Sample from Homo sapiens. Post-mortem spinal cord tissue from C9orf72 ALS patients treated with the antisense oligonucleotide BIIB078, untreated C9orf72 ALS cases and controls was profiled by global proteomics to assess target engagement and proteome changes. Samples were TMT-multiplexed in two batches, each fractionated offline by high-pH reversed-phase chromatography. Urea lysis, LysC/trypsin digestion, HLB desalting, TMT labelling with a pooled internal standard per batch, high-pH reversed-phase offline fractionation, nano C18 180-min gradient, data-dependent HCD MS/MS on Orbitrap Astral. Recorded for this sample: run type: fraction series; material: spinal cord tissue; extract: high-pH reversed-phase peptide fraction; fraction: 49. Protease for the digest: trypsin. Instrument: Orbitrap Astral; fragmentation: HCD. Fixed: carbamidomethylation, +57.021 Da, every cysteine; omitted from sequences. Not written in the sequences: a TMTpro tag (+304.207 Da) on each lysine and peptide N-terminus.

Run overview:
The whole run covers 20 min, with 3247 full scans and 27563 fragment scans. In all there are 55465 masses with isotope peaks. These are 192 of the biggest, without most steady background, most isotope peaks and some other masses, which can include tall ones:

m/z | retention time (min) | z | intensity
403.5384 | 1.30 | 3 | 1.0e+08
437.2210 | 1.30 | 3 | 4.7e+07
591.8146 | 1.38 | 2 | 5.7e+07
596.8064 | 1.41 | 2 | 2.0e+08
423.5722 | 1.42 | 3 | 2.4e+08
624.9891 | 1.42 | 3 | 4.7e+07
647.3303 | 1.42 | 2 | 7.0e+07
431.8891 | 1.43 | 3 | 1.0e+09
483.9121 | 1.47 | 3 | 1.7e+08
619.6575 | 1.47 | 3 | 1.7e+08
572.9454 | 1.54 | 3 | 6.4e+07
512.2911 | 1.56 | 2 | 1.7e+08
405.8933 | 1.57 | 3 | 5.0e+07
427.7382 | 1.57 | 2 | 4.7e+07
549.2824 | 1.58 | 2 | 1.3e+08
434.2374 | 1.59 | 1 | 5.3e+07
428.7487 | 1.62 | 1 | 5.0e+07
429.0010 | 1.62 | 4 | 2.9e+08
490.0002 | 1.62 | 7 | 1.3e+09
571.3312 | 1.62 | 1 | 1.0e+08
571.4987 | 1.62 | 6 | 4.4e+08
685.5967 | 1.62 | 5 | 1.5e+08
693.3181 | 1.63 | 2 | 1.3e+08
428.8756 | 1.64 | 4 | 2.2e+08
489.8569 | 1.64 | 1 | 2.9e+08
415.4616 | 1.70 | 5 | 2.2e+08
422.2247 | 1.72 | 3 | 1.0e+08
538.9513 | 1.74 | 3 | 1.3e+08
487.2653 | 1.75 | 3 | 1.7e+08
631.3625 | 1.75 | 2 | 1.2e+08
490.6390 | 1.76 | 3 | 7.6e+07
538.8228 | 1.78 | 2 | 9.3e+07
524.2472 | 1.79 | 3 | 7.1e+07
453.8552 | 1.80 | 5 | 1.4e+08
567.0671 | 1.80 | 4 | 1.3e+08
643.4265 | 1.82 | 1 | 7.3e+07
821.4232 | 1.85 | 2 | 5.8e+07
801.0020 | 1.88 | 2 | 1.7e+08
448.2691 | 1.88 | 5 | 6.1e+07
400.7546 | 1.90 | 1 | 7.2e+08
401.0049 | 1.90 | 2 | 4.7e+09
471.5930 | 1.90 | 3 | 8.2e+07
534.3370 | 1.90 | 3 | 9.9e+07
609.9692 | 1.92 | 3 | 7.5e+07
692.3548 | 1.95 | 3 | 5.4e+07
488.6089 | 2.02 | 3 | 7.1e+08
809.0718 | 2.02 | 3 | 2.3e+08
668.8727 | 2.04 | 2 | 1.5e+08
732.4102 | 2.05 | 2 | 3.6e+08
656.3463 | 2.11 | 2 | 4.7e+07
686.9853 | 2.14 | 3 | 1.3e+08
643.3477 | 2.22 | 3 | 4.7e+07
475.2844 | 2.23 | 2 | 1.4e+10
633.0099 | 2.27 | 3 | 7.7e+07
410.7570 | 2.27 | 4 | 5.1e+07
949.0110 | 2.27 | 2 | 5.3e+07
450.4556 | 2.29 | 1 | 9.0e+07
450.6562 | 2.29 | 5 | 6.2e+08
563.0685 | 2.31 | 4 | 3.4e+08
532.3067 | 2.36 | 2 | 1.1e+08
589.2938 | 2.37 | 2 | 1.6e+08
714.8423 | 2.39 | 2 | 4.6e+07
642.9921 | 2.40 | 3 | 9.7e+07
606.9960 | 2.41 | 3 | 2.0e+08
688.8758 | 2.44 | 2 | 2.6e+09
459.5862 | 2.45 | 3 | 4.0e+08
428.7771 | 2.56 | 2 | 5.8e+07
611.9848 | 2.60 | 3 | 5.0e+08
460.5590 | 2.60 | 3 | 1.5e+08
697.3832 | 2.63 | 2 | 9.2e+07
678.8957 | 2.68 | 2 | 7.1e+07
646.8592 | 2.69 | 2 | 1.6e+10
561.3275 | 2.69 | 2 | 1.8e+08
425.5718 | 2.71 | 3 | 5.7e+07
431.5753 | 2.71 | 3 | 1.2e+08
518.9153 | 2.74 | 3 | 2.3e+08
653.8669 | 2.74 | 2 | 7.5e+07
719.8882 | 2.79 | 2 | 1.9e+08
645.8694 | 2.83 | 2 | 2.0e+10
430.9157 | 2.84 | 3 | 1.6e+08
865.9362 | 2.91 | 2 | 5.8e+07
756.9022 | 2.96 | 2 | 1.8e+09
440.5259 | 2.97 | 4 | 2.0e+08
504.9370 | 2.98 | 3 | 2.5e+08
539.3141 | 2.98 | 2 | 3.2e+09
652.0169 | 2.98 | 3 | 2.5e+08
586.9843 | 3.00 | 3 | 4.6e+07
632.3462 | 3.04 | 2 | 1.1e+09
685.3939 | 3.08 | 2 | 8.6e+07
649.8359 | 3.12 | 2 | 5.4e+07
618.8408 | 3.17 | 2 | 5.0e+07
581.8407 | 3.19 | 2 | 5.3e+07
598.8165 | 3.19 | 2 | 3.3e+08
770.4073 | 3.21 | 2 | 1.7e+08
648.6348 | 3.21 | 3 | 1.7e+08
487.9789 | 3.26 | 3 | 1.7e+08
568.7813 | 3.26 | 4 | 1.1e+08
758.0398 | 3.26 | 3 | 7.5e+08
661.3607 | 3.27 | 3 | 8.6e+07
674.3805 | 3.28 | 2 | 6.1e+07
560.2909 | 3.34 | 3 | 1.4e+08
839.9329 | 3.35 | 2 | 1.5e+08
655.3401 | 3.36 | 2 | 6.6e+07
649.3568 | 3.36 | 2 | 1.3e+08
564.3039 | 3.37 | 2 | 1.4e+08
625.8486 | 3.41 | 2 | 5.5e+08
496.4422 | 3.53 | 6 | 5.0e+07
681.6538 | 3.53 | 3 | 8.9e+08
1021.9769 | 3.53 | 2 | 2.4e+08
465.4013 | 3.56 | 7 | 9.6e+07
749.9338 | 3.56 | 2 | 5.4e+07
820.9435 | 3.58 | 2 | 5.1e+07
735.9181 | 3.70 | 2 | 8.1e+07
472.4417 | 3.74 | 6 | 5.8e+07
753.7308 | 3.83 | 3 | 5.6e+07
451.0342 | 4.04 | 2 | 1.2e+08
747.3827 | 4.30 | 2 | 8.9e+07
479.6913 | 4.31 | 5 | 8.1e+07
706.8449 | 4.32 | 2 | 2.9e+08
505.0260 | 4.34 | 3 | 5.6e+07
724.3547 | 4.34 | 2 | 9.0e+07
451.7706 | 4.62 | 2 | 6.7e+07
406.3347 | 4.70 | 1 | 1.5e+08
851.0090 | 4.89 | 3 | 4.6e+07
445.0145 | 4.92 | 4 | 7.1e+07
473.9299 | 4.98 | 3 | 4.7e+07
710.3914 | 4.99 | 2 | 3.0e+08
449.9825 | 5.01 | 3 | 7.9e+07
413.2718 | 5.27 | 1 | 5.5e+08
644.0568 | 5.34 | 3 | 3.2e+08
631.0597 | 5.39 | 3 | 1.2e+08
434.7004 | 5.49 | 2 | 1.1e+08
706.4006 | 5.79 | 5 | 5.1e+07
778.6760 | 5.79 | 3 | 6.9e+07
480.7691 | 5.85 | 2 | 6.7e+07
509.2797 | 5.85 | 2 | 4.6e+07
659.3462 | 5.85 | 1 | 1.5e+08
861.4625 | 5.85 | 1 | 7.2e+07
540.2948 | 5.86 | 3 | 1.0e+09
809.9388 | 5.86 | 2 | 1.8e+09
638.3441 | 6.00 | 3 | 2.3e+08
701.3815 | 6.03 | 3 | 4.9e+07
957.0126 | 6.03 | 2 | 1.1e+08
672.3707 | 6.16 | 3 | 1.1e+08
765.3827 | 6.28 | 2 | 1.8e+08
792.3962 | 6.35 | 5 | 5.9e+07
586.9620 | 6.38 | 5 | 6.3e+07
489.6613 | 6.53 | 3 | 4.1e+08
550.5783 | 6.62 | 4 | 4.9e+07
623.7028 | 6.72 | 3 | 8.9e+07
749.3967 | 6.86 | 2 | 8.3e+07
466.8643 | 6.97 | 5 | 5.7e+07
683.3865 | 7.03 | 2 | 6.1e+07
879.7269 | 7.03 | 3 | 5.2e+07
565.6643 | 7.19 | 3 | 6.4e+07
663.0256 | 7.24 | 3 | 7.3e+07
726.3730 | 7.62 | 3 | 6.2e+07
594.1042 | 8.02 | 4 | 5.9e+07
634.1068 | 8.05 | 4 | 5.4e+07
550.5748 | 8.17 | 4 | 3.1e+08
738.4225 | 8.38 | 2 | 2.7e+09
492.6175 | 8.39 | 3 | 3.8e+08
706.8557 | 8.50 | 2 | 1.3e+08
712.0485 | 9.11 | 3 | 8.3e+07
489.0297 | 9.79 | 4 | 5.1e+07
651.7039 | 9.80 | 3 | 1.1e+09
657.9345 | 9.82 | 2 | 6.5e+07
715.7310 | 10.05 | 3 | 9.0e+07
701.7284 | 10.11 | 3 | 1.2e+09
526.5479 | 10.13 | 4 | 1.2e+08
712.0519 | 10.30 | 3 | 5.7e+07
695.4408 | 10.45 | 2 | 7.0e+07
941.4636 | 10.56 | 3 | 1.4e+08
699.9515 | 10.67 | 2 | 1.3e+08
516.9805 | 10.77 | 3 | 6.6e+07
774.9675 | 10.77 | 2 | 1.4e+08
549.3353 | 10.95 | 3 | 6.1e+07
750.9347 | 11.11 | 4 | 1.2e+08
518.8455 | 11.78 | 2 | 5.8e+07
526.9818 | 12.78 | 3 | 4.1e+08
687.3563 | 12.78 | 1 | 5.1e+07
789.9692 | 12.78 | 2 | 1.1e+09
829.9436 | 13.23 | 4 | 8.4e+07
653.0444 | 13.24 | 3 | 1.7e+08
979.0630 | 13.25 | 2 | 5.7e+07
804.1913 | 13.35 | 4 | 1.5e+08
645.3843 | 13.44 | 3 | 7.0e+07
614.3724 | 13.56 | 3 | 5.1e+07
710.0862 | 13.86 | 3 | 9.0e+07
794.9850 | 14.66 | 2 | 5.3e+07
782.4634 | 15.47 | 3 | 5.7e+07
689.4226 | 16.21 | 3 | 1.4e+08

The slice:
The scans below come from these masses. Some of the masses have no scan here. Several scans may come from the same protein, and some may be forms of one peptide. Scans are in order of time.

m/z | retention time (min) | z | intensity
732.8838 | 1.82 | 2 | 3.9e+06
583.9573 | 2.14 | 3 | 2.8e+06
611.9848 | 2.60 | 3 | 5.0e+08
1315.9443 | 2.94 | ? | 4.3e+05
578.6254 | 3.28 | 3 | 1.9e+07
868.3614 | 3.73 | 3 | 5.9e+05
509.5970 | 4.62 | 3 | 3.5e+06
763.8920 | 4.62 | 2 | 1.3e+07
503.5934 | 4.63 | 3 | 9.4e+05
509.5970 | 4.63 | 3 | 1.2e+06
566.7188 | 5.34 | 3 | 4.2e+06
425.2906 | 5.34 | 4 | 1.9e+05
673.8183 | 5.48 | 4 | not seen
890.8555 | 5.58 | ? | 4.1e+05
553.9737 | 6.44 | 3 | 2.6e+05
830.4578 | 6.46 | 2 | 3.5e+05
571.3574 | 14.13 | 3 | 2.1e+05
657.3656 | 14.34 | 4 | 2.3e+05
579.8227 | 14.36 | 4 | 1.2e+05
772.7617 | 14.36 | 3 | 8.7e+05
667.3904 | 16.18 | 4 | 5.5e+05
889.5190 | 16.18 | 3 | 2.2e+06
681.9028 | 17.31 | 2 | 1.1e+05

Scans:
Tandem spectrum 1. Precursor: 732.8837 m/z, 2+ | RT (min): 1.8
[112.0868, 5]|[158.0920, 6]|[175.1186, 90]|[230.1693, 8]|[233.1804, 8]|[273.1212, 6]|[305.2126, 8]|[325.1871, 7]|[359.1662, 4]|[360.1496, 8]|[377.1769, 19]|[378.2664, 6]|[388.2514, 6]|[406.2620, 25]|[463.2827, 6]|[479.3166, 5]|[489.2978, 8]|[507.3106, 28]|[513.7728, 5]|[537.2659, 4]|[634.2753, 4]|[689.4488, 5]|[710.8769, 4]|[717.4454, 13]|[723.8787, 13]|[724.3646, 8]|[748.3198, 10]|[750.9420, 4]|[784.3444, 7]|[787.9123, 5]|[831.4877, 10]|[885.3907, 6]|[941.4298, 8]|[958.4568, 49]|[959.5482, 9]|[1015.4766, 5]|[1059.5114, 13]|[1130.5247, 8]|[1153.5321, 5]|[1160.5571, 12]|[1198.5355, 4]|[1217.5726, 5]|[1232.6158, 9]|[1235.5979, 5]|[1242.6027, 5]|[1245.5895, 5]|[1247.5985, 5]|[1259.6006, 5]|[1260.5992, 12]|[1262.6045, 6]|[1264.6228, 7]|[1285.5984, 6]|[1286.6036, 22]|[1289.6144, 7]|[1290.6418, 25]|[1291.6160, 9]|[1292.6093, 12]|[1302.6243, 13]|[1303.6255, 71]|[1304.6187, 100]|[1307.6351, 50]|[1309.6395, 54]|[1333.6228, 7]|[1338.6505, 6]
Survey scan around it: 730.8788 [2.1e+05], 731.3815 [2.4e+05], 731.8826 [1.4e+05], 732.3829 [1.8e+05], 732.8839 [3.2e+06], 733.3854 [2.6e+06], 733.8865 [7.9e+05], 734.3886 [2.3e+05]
Peak identities: y1 175.12, y3 377.18, y5 634.28, y6 748.32, y8 958.46, y9 1059.51, b1 406.26, b2 507.31, b4 717.45, b5 831.49, b6 959.55, b9 1290.64, y1-NH3 158.09, y2-NH3 273.12, y3-H2O 359.17, y3-NH3 360.15, y8-NH3 941.43, b2-H2O 489.30, a1 378.27, a2 479.32, a4 689.45, prec-H2O(2+) 723.88, prec-NH3(2+) 724.36, int(PLN) 325.19, imm R-NH3 112.09, cleaved tag 305.21
Candidates, best first:
- TTPLNQESDR	0.99
From: Exportin-7 (XPO7, Q9UIA9)

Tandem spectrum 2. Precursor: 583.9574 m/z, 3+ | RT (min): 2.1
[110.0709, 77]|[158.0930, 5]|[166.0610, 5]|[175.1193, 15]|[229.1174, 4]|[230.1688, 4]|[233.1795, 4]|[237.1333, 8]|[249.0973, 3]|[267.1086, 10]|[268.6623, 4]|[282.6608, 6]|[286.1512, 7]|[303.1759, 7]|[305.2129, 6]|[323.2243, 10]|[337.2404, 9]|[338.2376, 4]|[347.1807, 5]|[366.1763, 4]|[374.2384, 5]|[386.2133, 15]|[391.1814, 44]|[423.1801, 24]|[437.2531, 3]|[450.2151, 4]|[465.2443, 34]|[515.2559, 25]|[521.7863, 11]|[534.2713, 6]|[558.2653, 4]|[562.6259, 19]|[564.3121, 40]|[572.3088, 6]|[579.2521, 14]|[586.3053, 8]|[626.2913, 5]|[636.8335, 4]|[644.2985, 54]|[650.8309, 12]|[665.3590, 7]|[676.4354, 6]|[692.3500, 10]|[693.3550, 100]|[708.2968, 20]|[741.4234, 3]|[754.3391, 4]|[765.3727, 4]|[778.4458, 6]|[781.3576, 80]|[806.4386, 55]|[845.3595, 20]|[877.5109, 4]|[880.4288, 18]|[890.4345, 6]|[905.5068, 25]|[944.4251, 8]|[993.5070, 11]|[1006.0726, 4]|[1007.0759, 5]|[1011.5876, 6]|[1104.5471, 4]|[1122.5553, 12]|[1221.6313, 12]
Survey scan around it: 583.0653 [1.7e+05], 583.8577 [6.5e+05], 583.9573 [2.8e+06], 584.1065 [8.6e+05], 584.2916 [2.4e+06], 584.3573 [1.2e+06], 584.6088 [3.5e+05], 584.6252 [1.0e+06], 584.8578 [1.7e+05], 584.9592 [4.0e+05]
Peak identities: y1 175.12, y2 303.18, y3 450.22, y4 579.25, y5 708.30, y6 845.36, y6(2+) 423.18, y7 944.43, b1 465.24, b2 564.31, b3 693.36, b4 806.44, b5 905.51, b6(2+) 521.79, b7(2+) 586.31, b8(2+) 650.83, y1-NH3 158.09, y2-NH3 286.15, y3-CH4SO 386.21, y4-CH4SO 515.26, y5-CH4SO 644.30, y6-CH4SO 781.36, y6-CH4SO(2+) 391.18, y7-CH4SO 880.43, y8-CH4SO 993.51, y9-CH4SO 1122.56, a1 437.25, a3 665.36, a4 778.45, a5 877.51, prec-CH4SO(3+) 562.63, int(VE) 229.12, int(VH) 237.13, int(HE-H2O) 249.10, int(HE) 267.11, int(VHE) 366.18, imm H 110.07, cleaved tag 305.21
Candidates, best first:
- CVELVHEEM[+15.9949]QR	0.99
From: Dynamin-1-like protein (DNM1L, O00429)

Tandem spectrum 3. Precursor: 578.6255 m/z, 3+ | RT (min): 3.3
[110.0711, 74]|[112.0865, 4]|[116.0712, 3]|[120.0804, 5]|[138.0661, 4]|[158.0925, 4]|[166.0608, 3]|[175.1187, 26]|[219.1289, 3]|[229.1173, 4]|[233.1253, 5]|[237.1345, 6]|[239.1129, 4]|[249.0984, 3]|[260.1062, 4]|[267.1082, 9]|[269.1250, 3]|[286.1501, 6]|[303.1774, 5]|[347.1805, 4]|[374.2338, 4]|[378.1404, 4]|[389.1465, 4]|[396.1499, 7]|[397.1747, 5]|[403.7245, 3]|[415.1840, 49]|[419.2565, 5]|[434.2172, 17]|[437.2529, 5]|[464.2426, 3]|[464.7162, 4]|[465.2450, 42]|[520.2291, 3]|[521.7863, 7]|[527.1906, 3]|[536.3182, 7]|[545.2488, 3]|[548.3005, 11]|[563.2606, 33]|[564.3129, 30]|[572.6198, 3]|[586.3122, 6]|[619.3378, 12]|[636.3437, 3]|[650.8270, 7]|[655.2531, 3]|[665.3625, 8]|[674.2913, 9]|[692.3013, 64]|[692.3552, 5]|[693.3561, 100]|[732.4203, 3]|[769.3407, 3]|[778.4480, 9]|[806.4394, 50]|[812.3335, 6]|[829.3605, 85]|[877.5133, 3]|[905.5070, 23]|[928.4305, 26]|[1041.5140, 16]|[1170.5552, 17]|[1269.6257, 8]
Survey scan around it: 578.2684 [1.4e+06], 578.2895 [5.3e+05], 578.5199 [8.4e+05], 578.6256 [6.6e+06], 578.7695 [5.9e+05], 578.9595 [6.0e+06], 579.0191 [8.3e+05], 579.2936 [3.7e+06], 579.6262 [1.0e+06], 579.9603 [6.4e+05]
Compared with scan 2, the neutral mass is about 16.00 Da lighter. Shared peaks include that scan's b3, b4, b5, b6(2+), b7(2+), b8(2+), y1 and y2. Moved by the same mass, divided by the ion's charge: that scan's y3 to 434.22, y4 to 563.26, y5 to 692.30, y6 to 829.36, y6(2+) to 415.18.
Peak identities: y1 175.12, y2 303.18, y3 434.22, y4 563.26, y5 692.30, y6 829.36, y6(2+) 415.18, y7 928.43, y7(2+) 464.72, y8 1041.51, y9 1170.56, y10 1269.63, b1 465.25, b2 564.31, b3 693.36, b4 806.44, b5 905.51, b6(2+) 521.79, b7(2+) 586.31, b8(2+) 650.83, y1-NH3 158.09, y2-NH3 286.15, y4-H2O 545.25, y5-H2O 674.29, y6-NH3 812.33, a1 437.25, a2 536.32, a3 665.36, a4 778.45, a5 877.51, prec-H2O(3+) 572.62, int(VE) 229.12, int(VH) 237.13, int(HE-CO) 239.11, int(HE-H2O) 249.10, int(MQ) 260.11, int(HE) 267.11, int(HEE-H2O) 378.14, int(EMQ) 389.15, int(HEE) 396.15, int(HEEM) 527.19, imm H 110.07, imm R-NH3 112.09
Candidates, best first:
- CVELVHEEMQR	0.99
From: Dynamin-1-like protein (DNM1L, O00429)

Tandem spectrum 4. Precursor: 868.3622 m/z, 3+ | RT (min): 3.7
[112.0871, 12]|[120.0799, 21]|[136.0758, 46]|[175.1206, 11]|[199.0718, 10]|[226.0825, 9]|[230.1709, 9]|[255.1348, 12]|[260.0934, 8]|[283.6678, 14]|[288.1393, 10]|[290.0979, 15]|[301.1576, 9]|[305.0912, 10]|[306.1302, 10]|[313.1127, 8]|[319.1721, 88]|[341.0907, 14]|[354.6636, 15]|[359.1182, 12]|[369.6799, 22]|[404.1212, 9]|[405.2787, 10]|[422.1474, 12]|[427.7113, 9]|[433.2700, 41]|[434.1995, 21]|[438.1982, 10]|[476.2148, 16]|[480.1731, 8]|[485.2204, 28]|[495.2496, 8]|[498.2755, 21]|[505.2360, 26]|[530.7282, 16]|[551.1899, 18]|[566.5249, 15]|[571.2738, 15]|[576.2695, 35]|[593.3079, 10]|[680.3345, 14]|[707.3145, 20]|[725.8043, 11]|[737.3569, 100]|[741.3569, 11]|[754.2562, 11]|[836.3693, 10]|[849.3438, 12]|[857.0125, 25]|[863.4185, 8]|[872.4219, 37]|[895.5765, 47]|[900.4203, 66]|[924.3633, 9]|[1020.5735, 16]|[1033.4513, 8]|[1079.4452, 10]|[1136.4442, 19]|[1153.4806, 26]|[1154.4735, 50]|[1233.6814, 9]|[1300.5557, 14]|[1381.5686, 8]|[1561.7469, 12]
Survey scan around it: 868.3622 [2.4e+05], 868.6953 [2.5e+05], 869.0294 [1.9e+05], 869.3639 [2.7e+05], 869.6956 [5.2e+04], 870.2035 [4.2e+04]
Peak identities: y1 175.12, y3 319.17, y4 434.20, y5 505.24, y6 576.27, y7 707.31, y11 1153.48, b1 433.27, b2 593.31, b3 680.33, b4 737.36, b5 900.42, y3-H2O 301.16, y11-NH3 1136.44, a1 405.28, a5 872.42, int(CSG) 305.09, int(CEN) 404.12, int(CENF) 551.19, imm R-NH3 112.09, imm F 120.08, imm Y 136.08
Candidates, best first:
- QCSGYCENFGTCQMAADGSR	0.99
From: Prolow-density lipoprotein receptor-related protein 1 (LRP1, Q07954)

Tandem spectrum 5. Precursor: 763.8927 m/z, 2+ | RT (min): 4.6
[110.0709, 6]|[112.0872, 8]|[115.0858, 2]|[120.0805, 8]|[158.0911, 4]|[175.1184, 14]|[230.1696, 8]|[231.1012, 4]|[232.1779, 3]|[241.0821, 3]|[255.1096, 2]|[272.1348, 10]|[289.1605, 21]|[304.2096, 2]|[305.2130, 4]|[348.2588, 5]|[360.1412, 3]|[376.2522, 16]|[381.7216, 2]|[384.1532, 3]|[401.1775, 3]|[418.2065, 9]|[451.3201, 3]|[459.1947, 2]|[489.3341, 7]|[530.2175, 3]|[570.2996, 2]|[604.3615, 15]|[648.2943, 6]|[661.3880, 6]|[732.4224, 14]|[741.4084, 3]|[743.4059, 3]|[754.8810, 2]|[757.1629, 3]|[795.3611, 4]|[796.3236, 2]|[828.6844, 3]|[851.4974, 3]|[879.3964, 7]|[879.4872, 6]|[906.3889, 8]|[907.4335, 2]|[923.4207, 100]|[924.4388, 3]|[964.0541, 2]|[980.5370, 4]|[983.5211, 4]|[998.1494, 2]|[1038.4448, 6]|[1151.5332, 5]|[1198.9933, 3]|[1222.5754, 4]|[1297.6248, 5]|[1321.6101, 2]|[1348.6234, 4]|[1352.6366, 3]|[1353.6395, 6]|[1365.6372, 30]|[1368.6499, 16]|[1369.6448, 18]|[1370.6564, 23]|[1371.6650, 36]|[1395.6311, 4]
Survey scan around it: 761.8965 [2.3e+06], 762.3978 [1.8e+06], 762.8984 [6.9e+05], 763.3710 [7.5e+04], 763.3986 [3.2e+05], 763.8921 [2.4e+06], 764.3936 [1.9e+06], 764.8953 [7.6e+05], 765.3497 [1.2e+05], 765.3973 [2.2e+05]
Peak identities: y1 175.12, y2 289.16, y3 418.21, y5 648.29, y6 795.36, y8 923.42, y9 1038.44, y10 1151.53, b1 376.25, b2 489.33, b3 604.36, b4 661.39, b5 732.42, b6 879.49, b7 980.54, y1-NH3 158.09, y2-NH3 272.13, y3-NH3 401.18, y4-NH3 530.22, y8-NH3 906.39, a1 348.26, a6 851.50, prec-H2O(2+) 754.88, int(TEE) 360.14, imm R-NH3 112.09, imm F 120.08, cleaved tag 305.21
Candidates, best first:
- ALDGAFTEENR	0.99
From: Talin-1 (TLN1, Q9Y490)

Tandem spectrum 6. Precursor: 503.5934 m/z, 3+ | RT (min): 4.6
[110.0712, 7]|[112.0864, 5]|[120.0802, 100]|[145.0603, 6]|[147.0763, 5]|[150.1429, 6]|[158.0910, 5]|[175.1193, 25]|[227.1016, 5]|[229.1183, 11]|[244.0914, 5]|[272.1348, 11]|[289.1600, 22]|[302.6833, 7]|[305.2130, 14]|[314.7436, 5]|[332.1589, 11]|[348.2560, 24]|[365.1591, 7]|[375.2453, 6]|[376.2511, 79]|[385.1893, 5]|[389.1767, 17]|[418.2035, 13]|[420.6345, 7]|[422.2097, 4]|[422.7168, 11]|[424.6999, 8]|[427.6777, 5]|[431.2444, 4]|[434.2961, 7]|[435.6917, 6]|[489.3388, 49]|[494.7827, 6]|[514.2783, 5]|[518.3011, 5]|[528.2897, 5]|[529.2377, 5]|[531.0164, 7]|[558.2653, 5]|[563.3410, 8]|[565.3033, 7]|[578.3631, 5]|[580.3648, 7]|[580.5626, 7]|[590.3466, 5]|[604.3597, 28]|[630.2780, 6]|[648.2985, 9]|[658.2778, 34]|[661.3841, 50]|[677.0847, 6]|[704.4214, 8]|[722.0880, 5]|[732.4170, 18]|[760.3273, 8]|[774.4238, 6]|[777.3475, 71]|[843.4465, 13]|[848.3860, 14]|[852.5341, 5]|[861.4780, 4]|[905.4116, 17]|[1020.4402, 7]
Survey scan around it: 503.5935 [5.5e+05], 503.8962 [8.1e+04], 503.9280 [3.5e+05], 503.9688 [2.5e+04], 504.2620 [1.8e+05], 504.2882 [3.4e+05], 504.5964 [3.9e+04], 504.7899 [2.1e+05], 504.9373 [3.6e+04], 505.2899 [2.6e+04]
Peak identities: y1 175.12, y2 289.16, y3 418.20, y5 630.28, y6 777.35, y6(2+) 389.18, y7 848.39, y7(2+) 424.70, y8 905.41, y9 1020.44, b1 376.25, b2 489.34, b3 604.36, b4 661.38, b5 732.42, y1-NH3 158.09, y2-NH3 272.13, y4-H2O 529.24, y6-NH3 760.33, y10-H2O(2+) 558.27, b6-H2O 861.48, a1 348.26, a5 704.42, int(LD) 229.12, int(EN) 244.09, imm R-NH3 112.09, imm F 120.08, cleaved tag 305.21
Candidates, best first:
- ALDGAFT[-18.0106]EENR	0.45
- ALDGAFTE[-18.0106]ENR	0.35
The doubt is over which residue is modified.
From: Talin-1 (TLN1, Q9Y490), if the peptide is right

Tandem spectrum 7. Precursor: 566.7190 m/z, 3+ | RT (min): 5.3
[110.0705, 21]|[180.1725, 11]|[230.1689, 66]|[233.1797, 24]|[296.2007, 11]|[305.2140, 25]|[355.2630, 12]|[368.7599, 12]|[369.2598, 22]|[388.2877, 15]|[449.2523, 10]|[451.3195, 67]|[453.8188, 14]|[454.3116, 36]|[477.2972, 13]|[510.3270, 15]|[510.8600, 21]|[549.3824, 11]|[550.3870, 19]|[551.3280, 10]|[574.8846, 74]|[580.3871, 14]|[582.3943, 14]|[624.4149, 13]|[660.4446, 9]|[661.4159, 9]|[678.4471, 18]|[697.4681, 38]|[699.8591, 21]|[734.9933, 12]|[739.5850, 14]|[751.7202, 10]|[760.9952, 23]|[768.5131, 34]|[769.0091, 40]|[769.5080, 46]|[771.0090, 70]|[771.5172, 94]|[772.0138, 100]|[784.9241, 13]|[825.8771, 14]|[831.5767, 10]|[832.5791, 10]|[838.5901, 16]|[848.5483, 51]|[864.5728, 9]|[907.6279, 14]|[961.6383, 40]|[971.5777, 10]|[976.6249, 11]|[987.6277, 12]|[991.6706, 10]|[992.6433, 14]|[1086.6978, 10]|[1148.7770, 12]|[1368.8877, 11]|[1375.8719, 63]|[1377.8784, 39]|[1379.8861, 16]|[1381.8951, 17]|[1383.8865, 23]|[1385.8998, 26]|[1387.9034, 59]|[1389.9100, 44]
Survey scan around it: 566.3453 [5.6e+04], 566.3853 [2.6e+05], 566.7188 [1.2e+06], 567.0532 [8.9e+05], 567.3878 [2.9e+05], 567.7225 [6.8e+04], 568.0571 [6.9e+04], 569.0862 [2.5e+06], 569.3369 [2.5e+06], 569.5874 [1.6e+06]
Peak identities: y1 451.32, y2 550.39, y3 678.45, y5 848.55, y6 961.64, b1(2+) 369.26, b3 907.63, b3(2+) 454.31, b4(2+) 510.86, b5 1148.78, b5(2+) 574.88, b6(2+) 624.41, y3-NH3 661.42, b2-H2O 832.58, cleaved tag 305.21
Candidates, best first:
- KLGIQVK	0.85
- KIGLQVK	0.10
I/L variants: identical fragment masses.
From: GMP synthase [glutamine-hydrolyzing] (GMPS, P49915) (or a close relative)

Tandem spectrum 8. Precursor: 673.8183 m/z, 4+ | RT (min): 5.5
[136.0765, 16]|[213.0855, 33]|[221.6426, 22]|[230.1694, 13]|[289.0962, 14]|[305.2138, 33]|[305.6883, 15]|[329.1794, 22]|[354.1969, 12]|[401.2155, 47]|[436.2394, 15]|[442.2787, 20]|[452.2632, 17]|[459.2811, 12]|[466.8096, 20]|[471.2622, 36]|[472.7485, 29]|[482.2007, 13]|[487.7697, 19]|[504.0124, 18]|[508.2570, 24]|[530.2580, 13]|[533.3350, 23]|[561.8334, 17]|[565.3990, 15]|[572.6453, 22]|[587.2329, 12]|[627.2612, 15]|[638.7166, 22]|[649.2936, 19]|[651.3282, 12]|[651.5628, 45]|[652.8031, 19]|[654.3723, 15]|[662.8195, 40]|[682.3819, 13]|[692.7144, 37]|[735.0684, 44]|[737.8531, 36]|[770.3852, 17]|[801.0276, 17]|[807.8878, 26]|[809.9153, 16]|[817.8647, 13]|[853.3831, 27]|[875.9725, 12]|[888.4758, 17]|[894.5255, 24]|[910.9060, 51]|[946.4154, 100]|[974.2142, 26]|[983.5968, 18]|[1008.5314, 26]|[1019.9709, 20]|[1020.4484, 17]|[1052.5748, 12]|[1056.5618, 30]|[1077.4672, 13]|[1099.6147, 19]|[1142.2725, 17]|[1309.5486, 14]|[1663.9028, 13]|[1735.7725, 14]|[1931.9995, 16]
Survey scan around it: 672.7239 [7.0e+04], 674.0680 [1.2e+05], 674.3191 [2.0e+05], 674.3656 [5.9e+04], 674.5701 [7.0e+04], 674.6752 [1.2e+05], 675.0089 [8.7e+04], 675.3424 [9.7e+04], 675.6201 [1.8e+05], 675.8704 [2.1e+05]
Peak identities: y3 459.28, y7(2+) 472.75, y8(2+) 530.26, y10(2+) 652.80, y12(2+) 737.85, y13(2+) 817.86, y14(2+) 853.38, y15(2+) 910.91, y16(2+) 946.42, y17(2+) 1019.97, y18(2+) 1077.47, b1 442.28, b1(2+) 221.64, b4(2+) 401.22, int(ACG) 289.10, cleaved tag 305.21
Candidates, best first:
- HPDFADACGLMNN[+0.9840]NIEEQRR	0.80
- HPDFADACGLMN[+0.9840]NNIEEQRR	0.10
- HPDFADACGLMNNN[+0.9840]IEEQRR	0.05
The doubt is over which residue is modified.
From: Dynamin-1-like protein (DNM1L, O00429)

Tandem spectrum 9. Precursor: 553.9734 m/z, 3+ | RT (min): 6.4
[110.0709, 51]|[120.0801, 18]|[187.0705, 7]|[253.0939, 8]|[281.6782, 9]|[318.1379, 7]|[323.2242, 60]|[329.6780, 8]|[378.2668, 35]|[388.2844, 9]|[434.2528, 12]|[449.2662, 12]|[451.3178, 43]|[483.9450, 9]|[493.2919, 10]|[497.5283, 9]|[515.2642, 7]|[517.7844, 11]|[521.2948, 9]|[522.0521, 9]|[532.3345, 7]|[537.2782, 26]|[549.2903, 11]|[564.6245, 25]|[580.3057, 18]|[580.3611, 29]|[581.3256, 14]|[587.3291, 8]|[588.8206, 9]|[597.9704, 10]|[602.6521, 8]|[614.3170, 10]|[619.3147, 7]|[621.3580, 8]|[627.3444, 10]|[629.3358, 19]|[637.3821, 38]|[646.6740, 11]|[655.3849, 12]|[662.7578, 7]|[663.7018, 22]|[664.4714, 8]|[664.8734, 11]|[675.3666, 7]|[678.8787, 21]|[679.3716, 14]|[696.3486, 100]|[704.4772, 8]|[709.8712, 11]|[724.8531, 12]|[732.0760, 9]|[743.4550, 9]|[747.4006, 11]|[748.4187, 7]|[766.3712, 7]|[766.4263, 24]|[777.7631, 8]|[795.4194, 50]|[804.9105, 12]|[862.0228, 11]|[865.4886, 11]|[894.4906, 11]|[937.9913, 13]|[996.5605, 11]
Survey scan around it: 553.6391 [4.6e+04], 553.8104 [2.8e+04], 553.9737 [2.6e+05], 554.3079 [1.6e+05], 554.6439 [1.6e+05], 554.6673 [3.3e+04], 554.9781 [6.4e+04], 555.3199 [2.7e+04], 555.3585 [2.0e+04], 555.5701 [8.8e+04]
Peak identities: y1 451.32, y2 580.36, y3 637.38, y4 766.43, y5 865.49, b1 434.25, b2 581.33, b3 696.35, b4 795.42, b5 894.49, y2-H2O(2+) 281.68, y4-H2O 748.42, imm F 120.08
Candidates, best first:
- EFDVVEGEK	0.99
From: Y-box-binding protein 1 (YBX1, P67809) (or a close relative)

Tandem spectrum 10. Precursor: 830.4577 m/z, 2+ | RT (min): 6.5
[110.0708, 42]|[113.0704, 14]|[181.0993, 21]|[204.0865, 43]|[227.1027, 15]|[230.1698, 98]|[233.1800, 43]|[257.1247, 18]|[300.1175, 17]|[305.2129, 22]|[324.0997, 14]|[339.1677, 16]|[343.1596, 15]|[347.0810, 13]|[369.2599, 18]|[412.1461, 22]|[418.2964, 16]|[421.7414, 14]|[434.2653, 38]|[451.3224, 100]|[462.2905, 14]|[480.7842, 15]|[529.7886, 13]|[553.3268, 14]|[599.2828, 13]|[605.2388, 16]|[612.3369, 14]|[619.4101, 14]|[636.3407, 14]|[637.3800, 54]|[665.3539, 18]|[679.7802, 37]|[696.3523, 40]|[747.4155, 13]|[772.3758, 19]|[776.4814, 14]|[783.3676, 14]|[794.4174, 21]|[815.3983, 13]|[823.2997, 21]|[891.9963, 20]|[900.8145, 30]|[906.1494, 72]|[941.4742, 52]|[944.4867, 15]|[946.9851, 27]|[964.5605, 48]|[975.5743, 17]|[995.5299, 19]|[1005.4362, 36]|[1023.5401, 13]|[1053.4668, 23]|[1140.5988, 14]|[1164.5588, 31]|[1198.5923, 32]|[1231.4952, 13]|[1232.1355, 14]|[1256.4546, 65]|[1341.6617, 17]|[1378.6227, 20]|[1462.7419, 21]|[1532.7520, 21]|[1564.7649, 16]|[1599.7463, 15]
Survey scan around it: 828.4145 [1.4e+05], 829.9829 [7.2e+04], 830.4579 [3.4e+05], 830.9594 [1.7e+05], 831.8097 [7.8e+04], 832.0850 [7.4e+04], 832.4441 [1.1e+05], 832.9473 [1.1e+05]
The same neutral mass as scan 9, in a different charge state and at about the same time. Shared peaks include that scan's b3, y1 and y3.
Peak identities: y1 451.32, y3 637.38, y6 964.56, b1 434.27, b3 696.35, b6 1023.54, a2 553.33, cleaved tag 305.21
Candidates, best first:
- EFDVVEGEK	0.90
From: Y-box-binding protein 1 (YBX1, P67809) (or a close relative)

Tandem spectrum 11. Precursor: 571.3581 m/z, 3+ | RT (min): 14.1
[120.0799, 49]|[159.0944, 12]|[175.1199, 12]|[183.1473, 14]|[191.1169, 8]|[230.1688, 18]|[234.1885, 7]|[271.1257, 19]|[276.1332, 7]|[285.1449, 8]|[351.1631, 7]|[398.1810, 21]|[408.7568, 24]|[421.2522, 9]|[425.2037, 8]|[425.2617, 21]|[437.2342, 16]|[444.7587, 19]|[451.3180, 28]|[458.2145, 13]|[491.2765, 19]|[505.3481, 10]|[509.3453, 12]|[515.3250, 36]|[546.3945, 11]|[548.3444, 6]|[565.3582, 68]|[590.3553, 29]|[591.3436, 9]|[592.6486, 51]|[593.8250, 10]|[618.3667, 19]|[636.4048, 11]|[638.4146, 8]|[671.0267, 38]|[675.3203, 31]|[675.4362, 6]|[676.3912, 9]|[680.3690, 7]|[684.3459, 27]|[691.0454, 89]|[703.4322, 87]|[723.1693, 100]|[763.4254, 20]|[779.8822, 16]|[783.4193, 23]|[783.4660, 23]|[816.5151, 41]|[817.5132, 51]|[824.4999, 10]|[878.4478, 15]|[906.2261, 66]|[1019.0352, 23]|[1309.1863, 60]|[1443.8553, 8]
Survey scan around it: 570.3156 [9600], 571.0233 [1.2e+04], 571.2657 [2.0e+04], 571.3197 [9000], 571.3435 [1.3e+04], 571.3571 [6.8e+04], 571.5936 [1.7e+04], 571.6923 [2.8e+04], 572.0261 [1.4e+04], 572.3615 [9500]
Peak identities: y1 451.32, y2 565.36, y3 636.40, y4 783.47, b2 491.28, b3 590.36, b4 703.43, b5 816.52, y2-NH3 548.34, y9-NH3(2+) 638.41, a4 675.44, imm F 120.08
Candidates, best first:
- DAVLLLFANK	0.99
From: ADP-ribosylation factor 4 (ARF4, P18085)

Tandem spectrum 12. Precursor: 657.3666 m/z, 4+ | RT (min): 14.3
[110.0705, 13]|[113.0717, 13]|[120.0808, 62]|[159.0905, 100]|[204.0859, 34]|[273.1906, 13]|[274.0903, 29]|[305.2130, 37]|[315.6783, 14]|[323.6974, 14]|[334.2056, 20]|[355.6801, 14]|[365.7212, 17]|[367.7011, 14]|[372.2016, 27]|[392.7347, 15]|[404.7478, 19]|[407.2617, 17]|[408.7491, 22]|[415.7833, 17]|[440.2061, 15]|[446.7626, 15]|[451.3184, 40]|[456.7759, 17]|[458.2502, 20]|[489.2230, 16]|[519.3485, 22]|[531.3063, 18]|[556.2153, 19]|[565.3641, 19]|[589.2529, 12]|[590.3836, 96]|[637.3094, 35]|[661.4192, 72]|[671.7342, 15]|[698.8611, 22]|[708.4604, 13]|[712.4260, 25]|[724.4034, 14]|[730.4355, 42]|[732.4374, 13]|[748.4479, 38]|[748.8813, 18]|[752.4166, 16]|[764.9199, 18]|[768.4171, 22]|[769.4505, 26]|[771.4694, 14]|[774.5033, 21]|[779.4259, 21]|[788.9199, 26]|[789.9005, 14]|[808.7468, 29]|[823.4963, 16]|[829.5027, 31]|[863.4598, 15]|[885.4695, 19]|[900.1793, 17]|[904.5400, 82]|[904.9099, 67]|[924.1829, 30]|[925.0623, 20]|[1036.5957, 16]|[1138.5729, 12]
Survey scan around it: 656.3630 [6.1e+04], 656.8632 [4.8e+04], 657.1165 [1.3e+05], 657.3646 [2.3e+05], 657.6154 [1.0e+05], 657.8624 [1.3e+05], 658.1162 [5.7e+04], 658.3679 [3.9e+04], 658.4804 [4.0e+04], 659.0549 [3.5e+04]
Peak identities: nothing assigned
Candidates, best first: unassigned

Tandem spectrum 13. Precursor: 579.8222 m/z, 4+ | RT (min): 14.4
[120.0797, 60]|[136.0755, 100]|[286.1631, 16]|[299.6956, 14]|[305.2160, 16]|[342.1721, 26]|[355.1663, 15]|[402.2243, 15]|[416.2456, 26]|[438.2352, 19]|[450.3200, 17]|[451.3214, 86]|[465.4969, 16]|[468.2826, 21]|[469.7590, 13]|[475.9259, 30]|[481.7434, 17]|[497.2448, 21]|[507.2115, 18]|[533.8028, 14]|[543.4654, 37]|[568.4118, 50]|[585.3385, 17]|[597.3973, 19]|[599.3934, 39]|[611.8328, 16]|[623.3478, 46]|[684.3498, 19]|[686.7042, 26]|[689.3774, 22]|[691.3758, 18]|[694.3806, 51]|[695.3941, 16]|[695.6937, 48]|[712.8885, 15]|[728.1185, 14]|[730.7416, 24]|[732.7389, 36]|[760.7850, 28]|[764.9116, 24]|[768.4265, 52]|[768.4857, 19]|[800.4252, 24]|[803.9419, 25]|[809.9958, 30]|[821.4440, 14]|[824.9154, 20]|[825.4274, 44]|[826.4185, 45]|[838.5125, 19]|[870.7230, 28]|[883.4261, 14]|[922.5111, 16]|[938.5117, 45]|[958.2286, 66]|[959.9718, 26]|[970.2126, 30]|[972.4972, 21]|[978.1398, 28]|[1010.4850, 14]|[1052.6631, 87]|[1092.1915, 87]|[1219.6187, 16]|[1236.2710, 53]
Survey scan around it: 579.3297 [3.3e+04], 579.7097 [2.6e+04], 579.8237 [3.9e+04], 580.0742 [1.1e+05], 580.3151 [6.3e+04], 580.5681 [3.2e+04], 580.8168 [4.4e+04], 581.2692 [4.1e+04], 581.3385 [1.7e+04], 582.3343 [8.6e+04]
Peak identities: y1 451.32, y2(2+) 299.70, y4 768.49, b3 623.35, b4 694.38, b5 825.43, b6 938.51, imm F 120.08, imm Y 136.08, cleaved tag 305.22
Candidates, best first:
- FGNAMLYGYQVGLFK	0.99
From: Serine beta-lactamase-like protein LACTB, mitochondrial (LACTB, P83111)

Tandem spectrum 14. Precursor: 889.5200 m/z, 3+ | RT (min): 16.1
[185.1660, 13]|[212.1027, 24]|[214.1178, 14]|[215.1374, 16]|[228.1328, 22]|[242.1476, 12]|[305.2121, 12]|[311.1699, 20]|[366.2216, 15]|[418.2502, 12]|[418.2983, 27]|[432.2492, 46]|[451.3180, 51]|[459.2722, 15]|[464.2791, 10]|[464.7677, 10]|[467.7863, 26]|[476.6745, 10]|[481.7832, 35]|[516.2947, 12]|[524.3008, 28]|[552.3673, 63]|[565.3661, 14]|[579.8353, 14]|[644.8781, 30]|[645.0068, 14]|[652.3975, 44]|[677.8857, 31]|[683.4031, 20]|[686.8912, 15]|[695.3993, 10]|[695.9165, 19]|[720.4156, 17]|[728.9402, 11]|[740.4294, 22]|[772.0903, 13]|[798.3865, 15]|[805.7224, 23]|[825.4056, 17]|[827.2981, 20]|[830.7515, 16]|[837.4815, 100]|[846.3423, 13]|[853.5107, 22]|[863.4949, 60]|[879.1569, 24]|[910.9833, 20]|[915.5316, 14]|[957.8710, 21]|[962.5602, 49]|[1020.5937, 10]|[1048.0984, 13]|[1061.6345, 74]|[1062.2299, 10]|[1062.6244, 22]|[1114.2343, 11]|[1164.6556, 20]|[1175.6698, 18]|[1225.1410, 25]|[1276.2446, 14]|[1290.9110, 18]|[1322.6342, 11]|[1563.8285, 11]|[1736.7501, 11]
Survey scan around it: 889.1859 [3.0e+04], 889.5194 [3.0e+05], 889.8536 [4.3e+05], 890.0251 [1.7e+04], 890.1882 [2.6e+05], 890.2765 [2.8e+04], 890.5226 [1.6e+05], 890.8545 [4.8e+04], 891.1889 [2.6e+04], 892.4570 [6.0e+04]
Peak identities: y1 451.32, y2 552.37, y3 683.40, y4 740.43, y5 837.48, y8 1164.66, b1 418.30, b2 565.37, b3 652.40, b5 863.49, b6 962.56, b7 1061.63, b8 1175.67, int(PN) 212.10, int(NV) 214.12, int(LT) 215.14, int(NL) 228.13, int(PNV) 311.17, cleaved tag 305.21
Candidates, best first:
- IFSPNVVNLTLVDLPGMTK	0.99
From: Dynamin-1-like protein (DNM1L, O00429)

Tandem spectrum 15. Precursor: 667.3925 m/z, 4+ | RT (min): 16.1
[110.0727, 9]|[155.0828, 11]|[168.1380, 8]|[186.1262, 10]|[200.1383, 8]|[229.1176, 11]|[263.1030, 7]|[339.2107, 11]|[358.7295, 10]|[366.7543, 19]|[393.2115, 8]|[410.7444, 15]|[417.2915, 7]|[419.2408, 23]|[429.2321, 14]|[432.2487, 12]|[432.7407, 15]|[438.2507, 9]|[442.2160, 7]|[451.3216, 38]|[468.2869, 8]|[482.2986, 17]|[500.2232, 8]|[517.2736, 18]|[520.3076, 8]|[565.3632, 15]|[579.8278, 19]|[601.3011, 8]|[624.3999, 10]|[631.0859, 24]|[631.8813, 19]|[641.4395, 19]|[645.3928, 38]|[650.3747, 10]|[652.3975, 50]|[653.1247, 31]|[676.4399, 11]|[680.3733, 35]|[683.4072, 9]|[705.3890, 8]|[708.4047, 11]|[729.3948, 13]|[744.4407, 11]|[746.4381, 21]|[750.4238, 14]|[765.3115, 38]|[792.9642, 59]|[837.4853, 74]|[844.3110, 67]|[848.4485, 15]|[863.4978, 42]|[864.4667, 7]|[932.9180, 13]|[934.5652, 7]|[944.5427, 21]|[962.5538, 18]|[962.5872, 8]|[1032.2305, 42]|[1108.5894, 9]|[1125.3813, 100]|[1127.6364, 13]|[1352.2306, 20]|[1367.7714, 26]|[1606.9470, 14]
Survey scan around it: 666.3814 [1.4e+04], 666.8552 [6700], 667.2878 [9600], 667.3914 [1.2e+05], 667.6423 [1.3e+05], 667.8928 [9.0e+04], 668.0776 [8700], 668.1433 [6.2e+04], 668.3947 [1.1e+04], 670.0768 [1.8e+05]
Same neutral mass as scan 14, in a different charge state and at about the same time. Recurring here: that scan's b2, b3, b5, b6, y1, y3 and y5.
Peak identities: y1 451.32, y3 683.41, y5 837.49, y5(2+) 419.24, y11(2+) 746.44, b2 565.36, b3 652.40, b5 863.50, b6 962.55, b6-H2O 944.54, a3 624.40, a6 934.57, int(TLVD) 429.23
Candidates, best first:
- IFSPNVVNLTLVDLPGMTK	0.90
From: Dynamin-1-like protein (DNM1L, O00429)

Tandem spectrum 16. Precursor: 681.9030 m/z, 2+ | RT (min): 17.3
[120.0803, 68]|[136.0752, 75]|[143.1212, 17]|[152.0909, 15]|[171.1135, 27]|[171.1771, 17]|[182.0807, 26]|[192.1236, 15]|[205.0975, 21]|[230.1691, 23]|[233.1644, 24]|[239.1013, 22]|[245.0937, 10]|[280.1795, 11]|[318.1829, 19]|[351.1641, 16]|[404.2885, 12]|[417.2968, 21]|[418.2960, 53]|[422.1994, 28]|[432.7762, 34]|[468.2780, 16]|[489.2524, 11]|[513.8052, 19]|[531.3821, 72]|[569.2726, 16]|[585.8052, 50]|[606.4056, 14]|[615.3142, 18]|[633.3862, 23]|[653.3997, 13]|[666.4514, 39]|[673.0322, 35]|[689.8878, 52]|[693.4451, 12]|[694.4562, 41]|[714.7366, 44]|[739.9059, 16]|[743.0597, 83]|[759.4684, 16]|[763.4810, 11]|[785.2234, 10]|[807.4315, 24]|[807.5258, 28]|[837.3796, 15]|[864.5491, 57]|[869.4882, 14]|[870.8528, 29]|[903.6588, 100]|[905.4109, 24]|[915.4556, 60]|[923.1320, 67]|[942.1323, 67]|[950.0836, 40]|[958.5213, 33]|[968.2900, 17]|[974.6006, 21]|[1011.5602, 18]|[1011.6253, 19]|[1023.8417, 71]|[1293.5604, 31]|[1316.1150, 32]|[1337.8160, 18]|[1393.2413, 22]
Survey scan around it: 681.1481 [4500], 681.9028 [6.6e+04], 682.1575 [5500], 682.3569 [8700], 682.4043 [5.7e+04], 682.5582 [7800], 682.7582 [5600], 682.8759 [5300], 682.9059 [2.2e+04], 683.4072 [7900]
Peak identities: y1 182.08, y2 239.10, b1 418.30, b2 531.38, b3 694.46, b4 807.53, b5 864.55, b6 1011.63, a3 666.45, int(IGF) 318.18, imm F 120.08, imm Y 136.08
Candidates, best first:
- LLYIGFLGY	0.99
From: NADH dehydrogenase [ubiquinone] 1 subunit C2 (NDUFC2, O95298) (or a close relative)

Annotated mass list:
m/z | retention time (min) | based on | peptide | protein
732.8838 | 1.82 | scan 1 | TTPLNQESDR | XPO7
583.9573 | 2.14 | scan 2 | CVELVHEEM[+15.9949]QR | DNM1L
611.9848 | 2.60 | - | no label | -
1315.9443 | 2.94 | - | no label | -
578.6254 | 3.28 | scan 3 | CVELVHEEMQR | DNM1L
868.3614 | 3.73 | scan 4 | QCSGYCENFGTCQMAADGSR | LRP1
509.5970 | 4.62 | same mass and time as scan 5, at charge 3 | ALDGAFTEENR | TLN1
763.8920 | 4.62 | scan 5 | ALDGAFTEENR | TLN1
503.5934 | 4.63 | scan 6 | ALDGAFT[-18.0106]EENR (only a guess) | TLN1, if the peptide is right
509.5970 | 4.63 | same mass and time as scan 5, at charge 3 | ALDGAFTEENR | TLN1
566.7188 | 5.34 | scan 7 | KLGIQVK | GMPS (or a close relative)
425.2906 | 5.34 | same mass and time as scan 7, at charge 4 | KLGIQVK | GMPS (or a close relative)
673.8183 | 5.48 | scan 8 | HPDFADACGLMNN[+0.9840]NIEEQRR (site uncertain) | DNM1L
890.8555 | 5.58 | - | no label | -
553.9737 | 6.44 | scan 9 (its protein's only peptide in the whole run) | EFDVVEGEK | YBX1 (or a close relative) (rests on one peptide)
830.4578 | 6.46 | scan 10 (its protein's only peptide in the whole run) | EFDVVEGEK | YBX1 (or a close relative) (rests on one peptide)
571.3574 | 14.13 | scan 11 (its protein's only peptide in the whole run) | DAVLLLFANK | ARF4 (rests on one peptide)
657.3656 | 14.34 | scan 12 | no label | -
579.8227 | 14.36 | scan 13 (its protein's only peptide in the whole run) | FGNAMLYGYQVGLFK | LACTB (rests on one peptide)
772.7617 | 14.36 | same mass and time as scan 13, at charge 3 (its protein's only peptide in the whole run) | FGNAMLYGYQVGLFK | LACTB (rests on one peptide)
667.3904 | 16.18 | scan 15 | IFSPNVVNLTLVDLPGMTK | DNM1L
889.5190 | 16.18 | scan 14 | IFSPNVVNLTLVDLPGMTK | DNM1L
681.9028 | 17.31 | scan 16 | LLYIGFLGY | NDUFC2 (or a close relative)

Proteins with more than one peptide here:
- Scans 2, 3, 8, 14 and 15: 3 peptides of Dynamin-1-like protein (DNM1L, O00429). These scans cover residues 134-152, 431-441 and 498-517 of its 736 residues.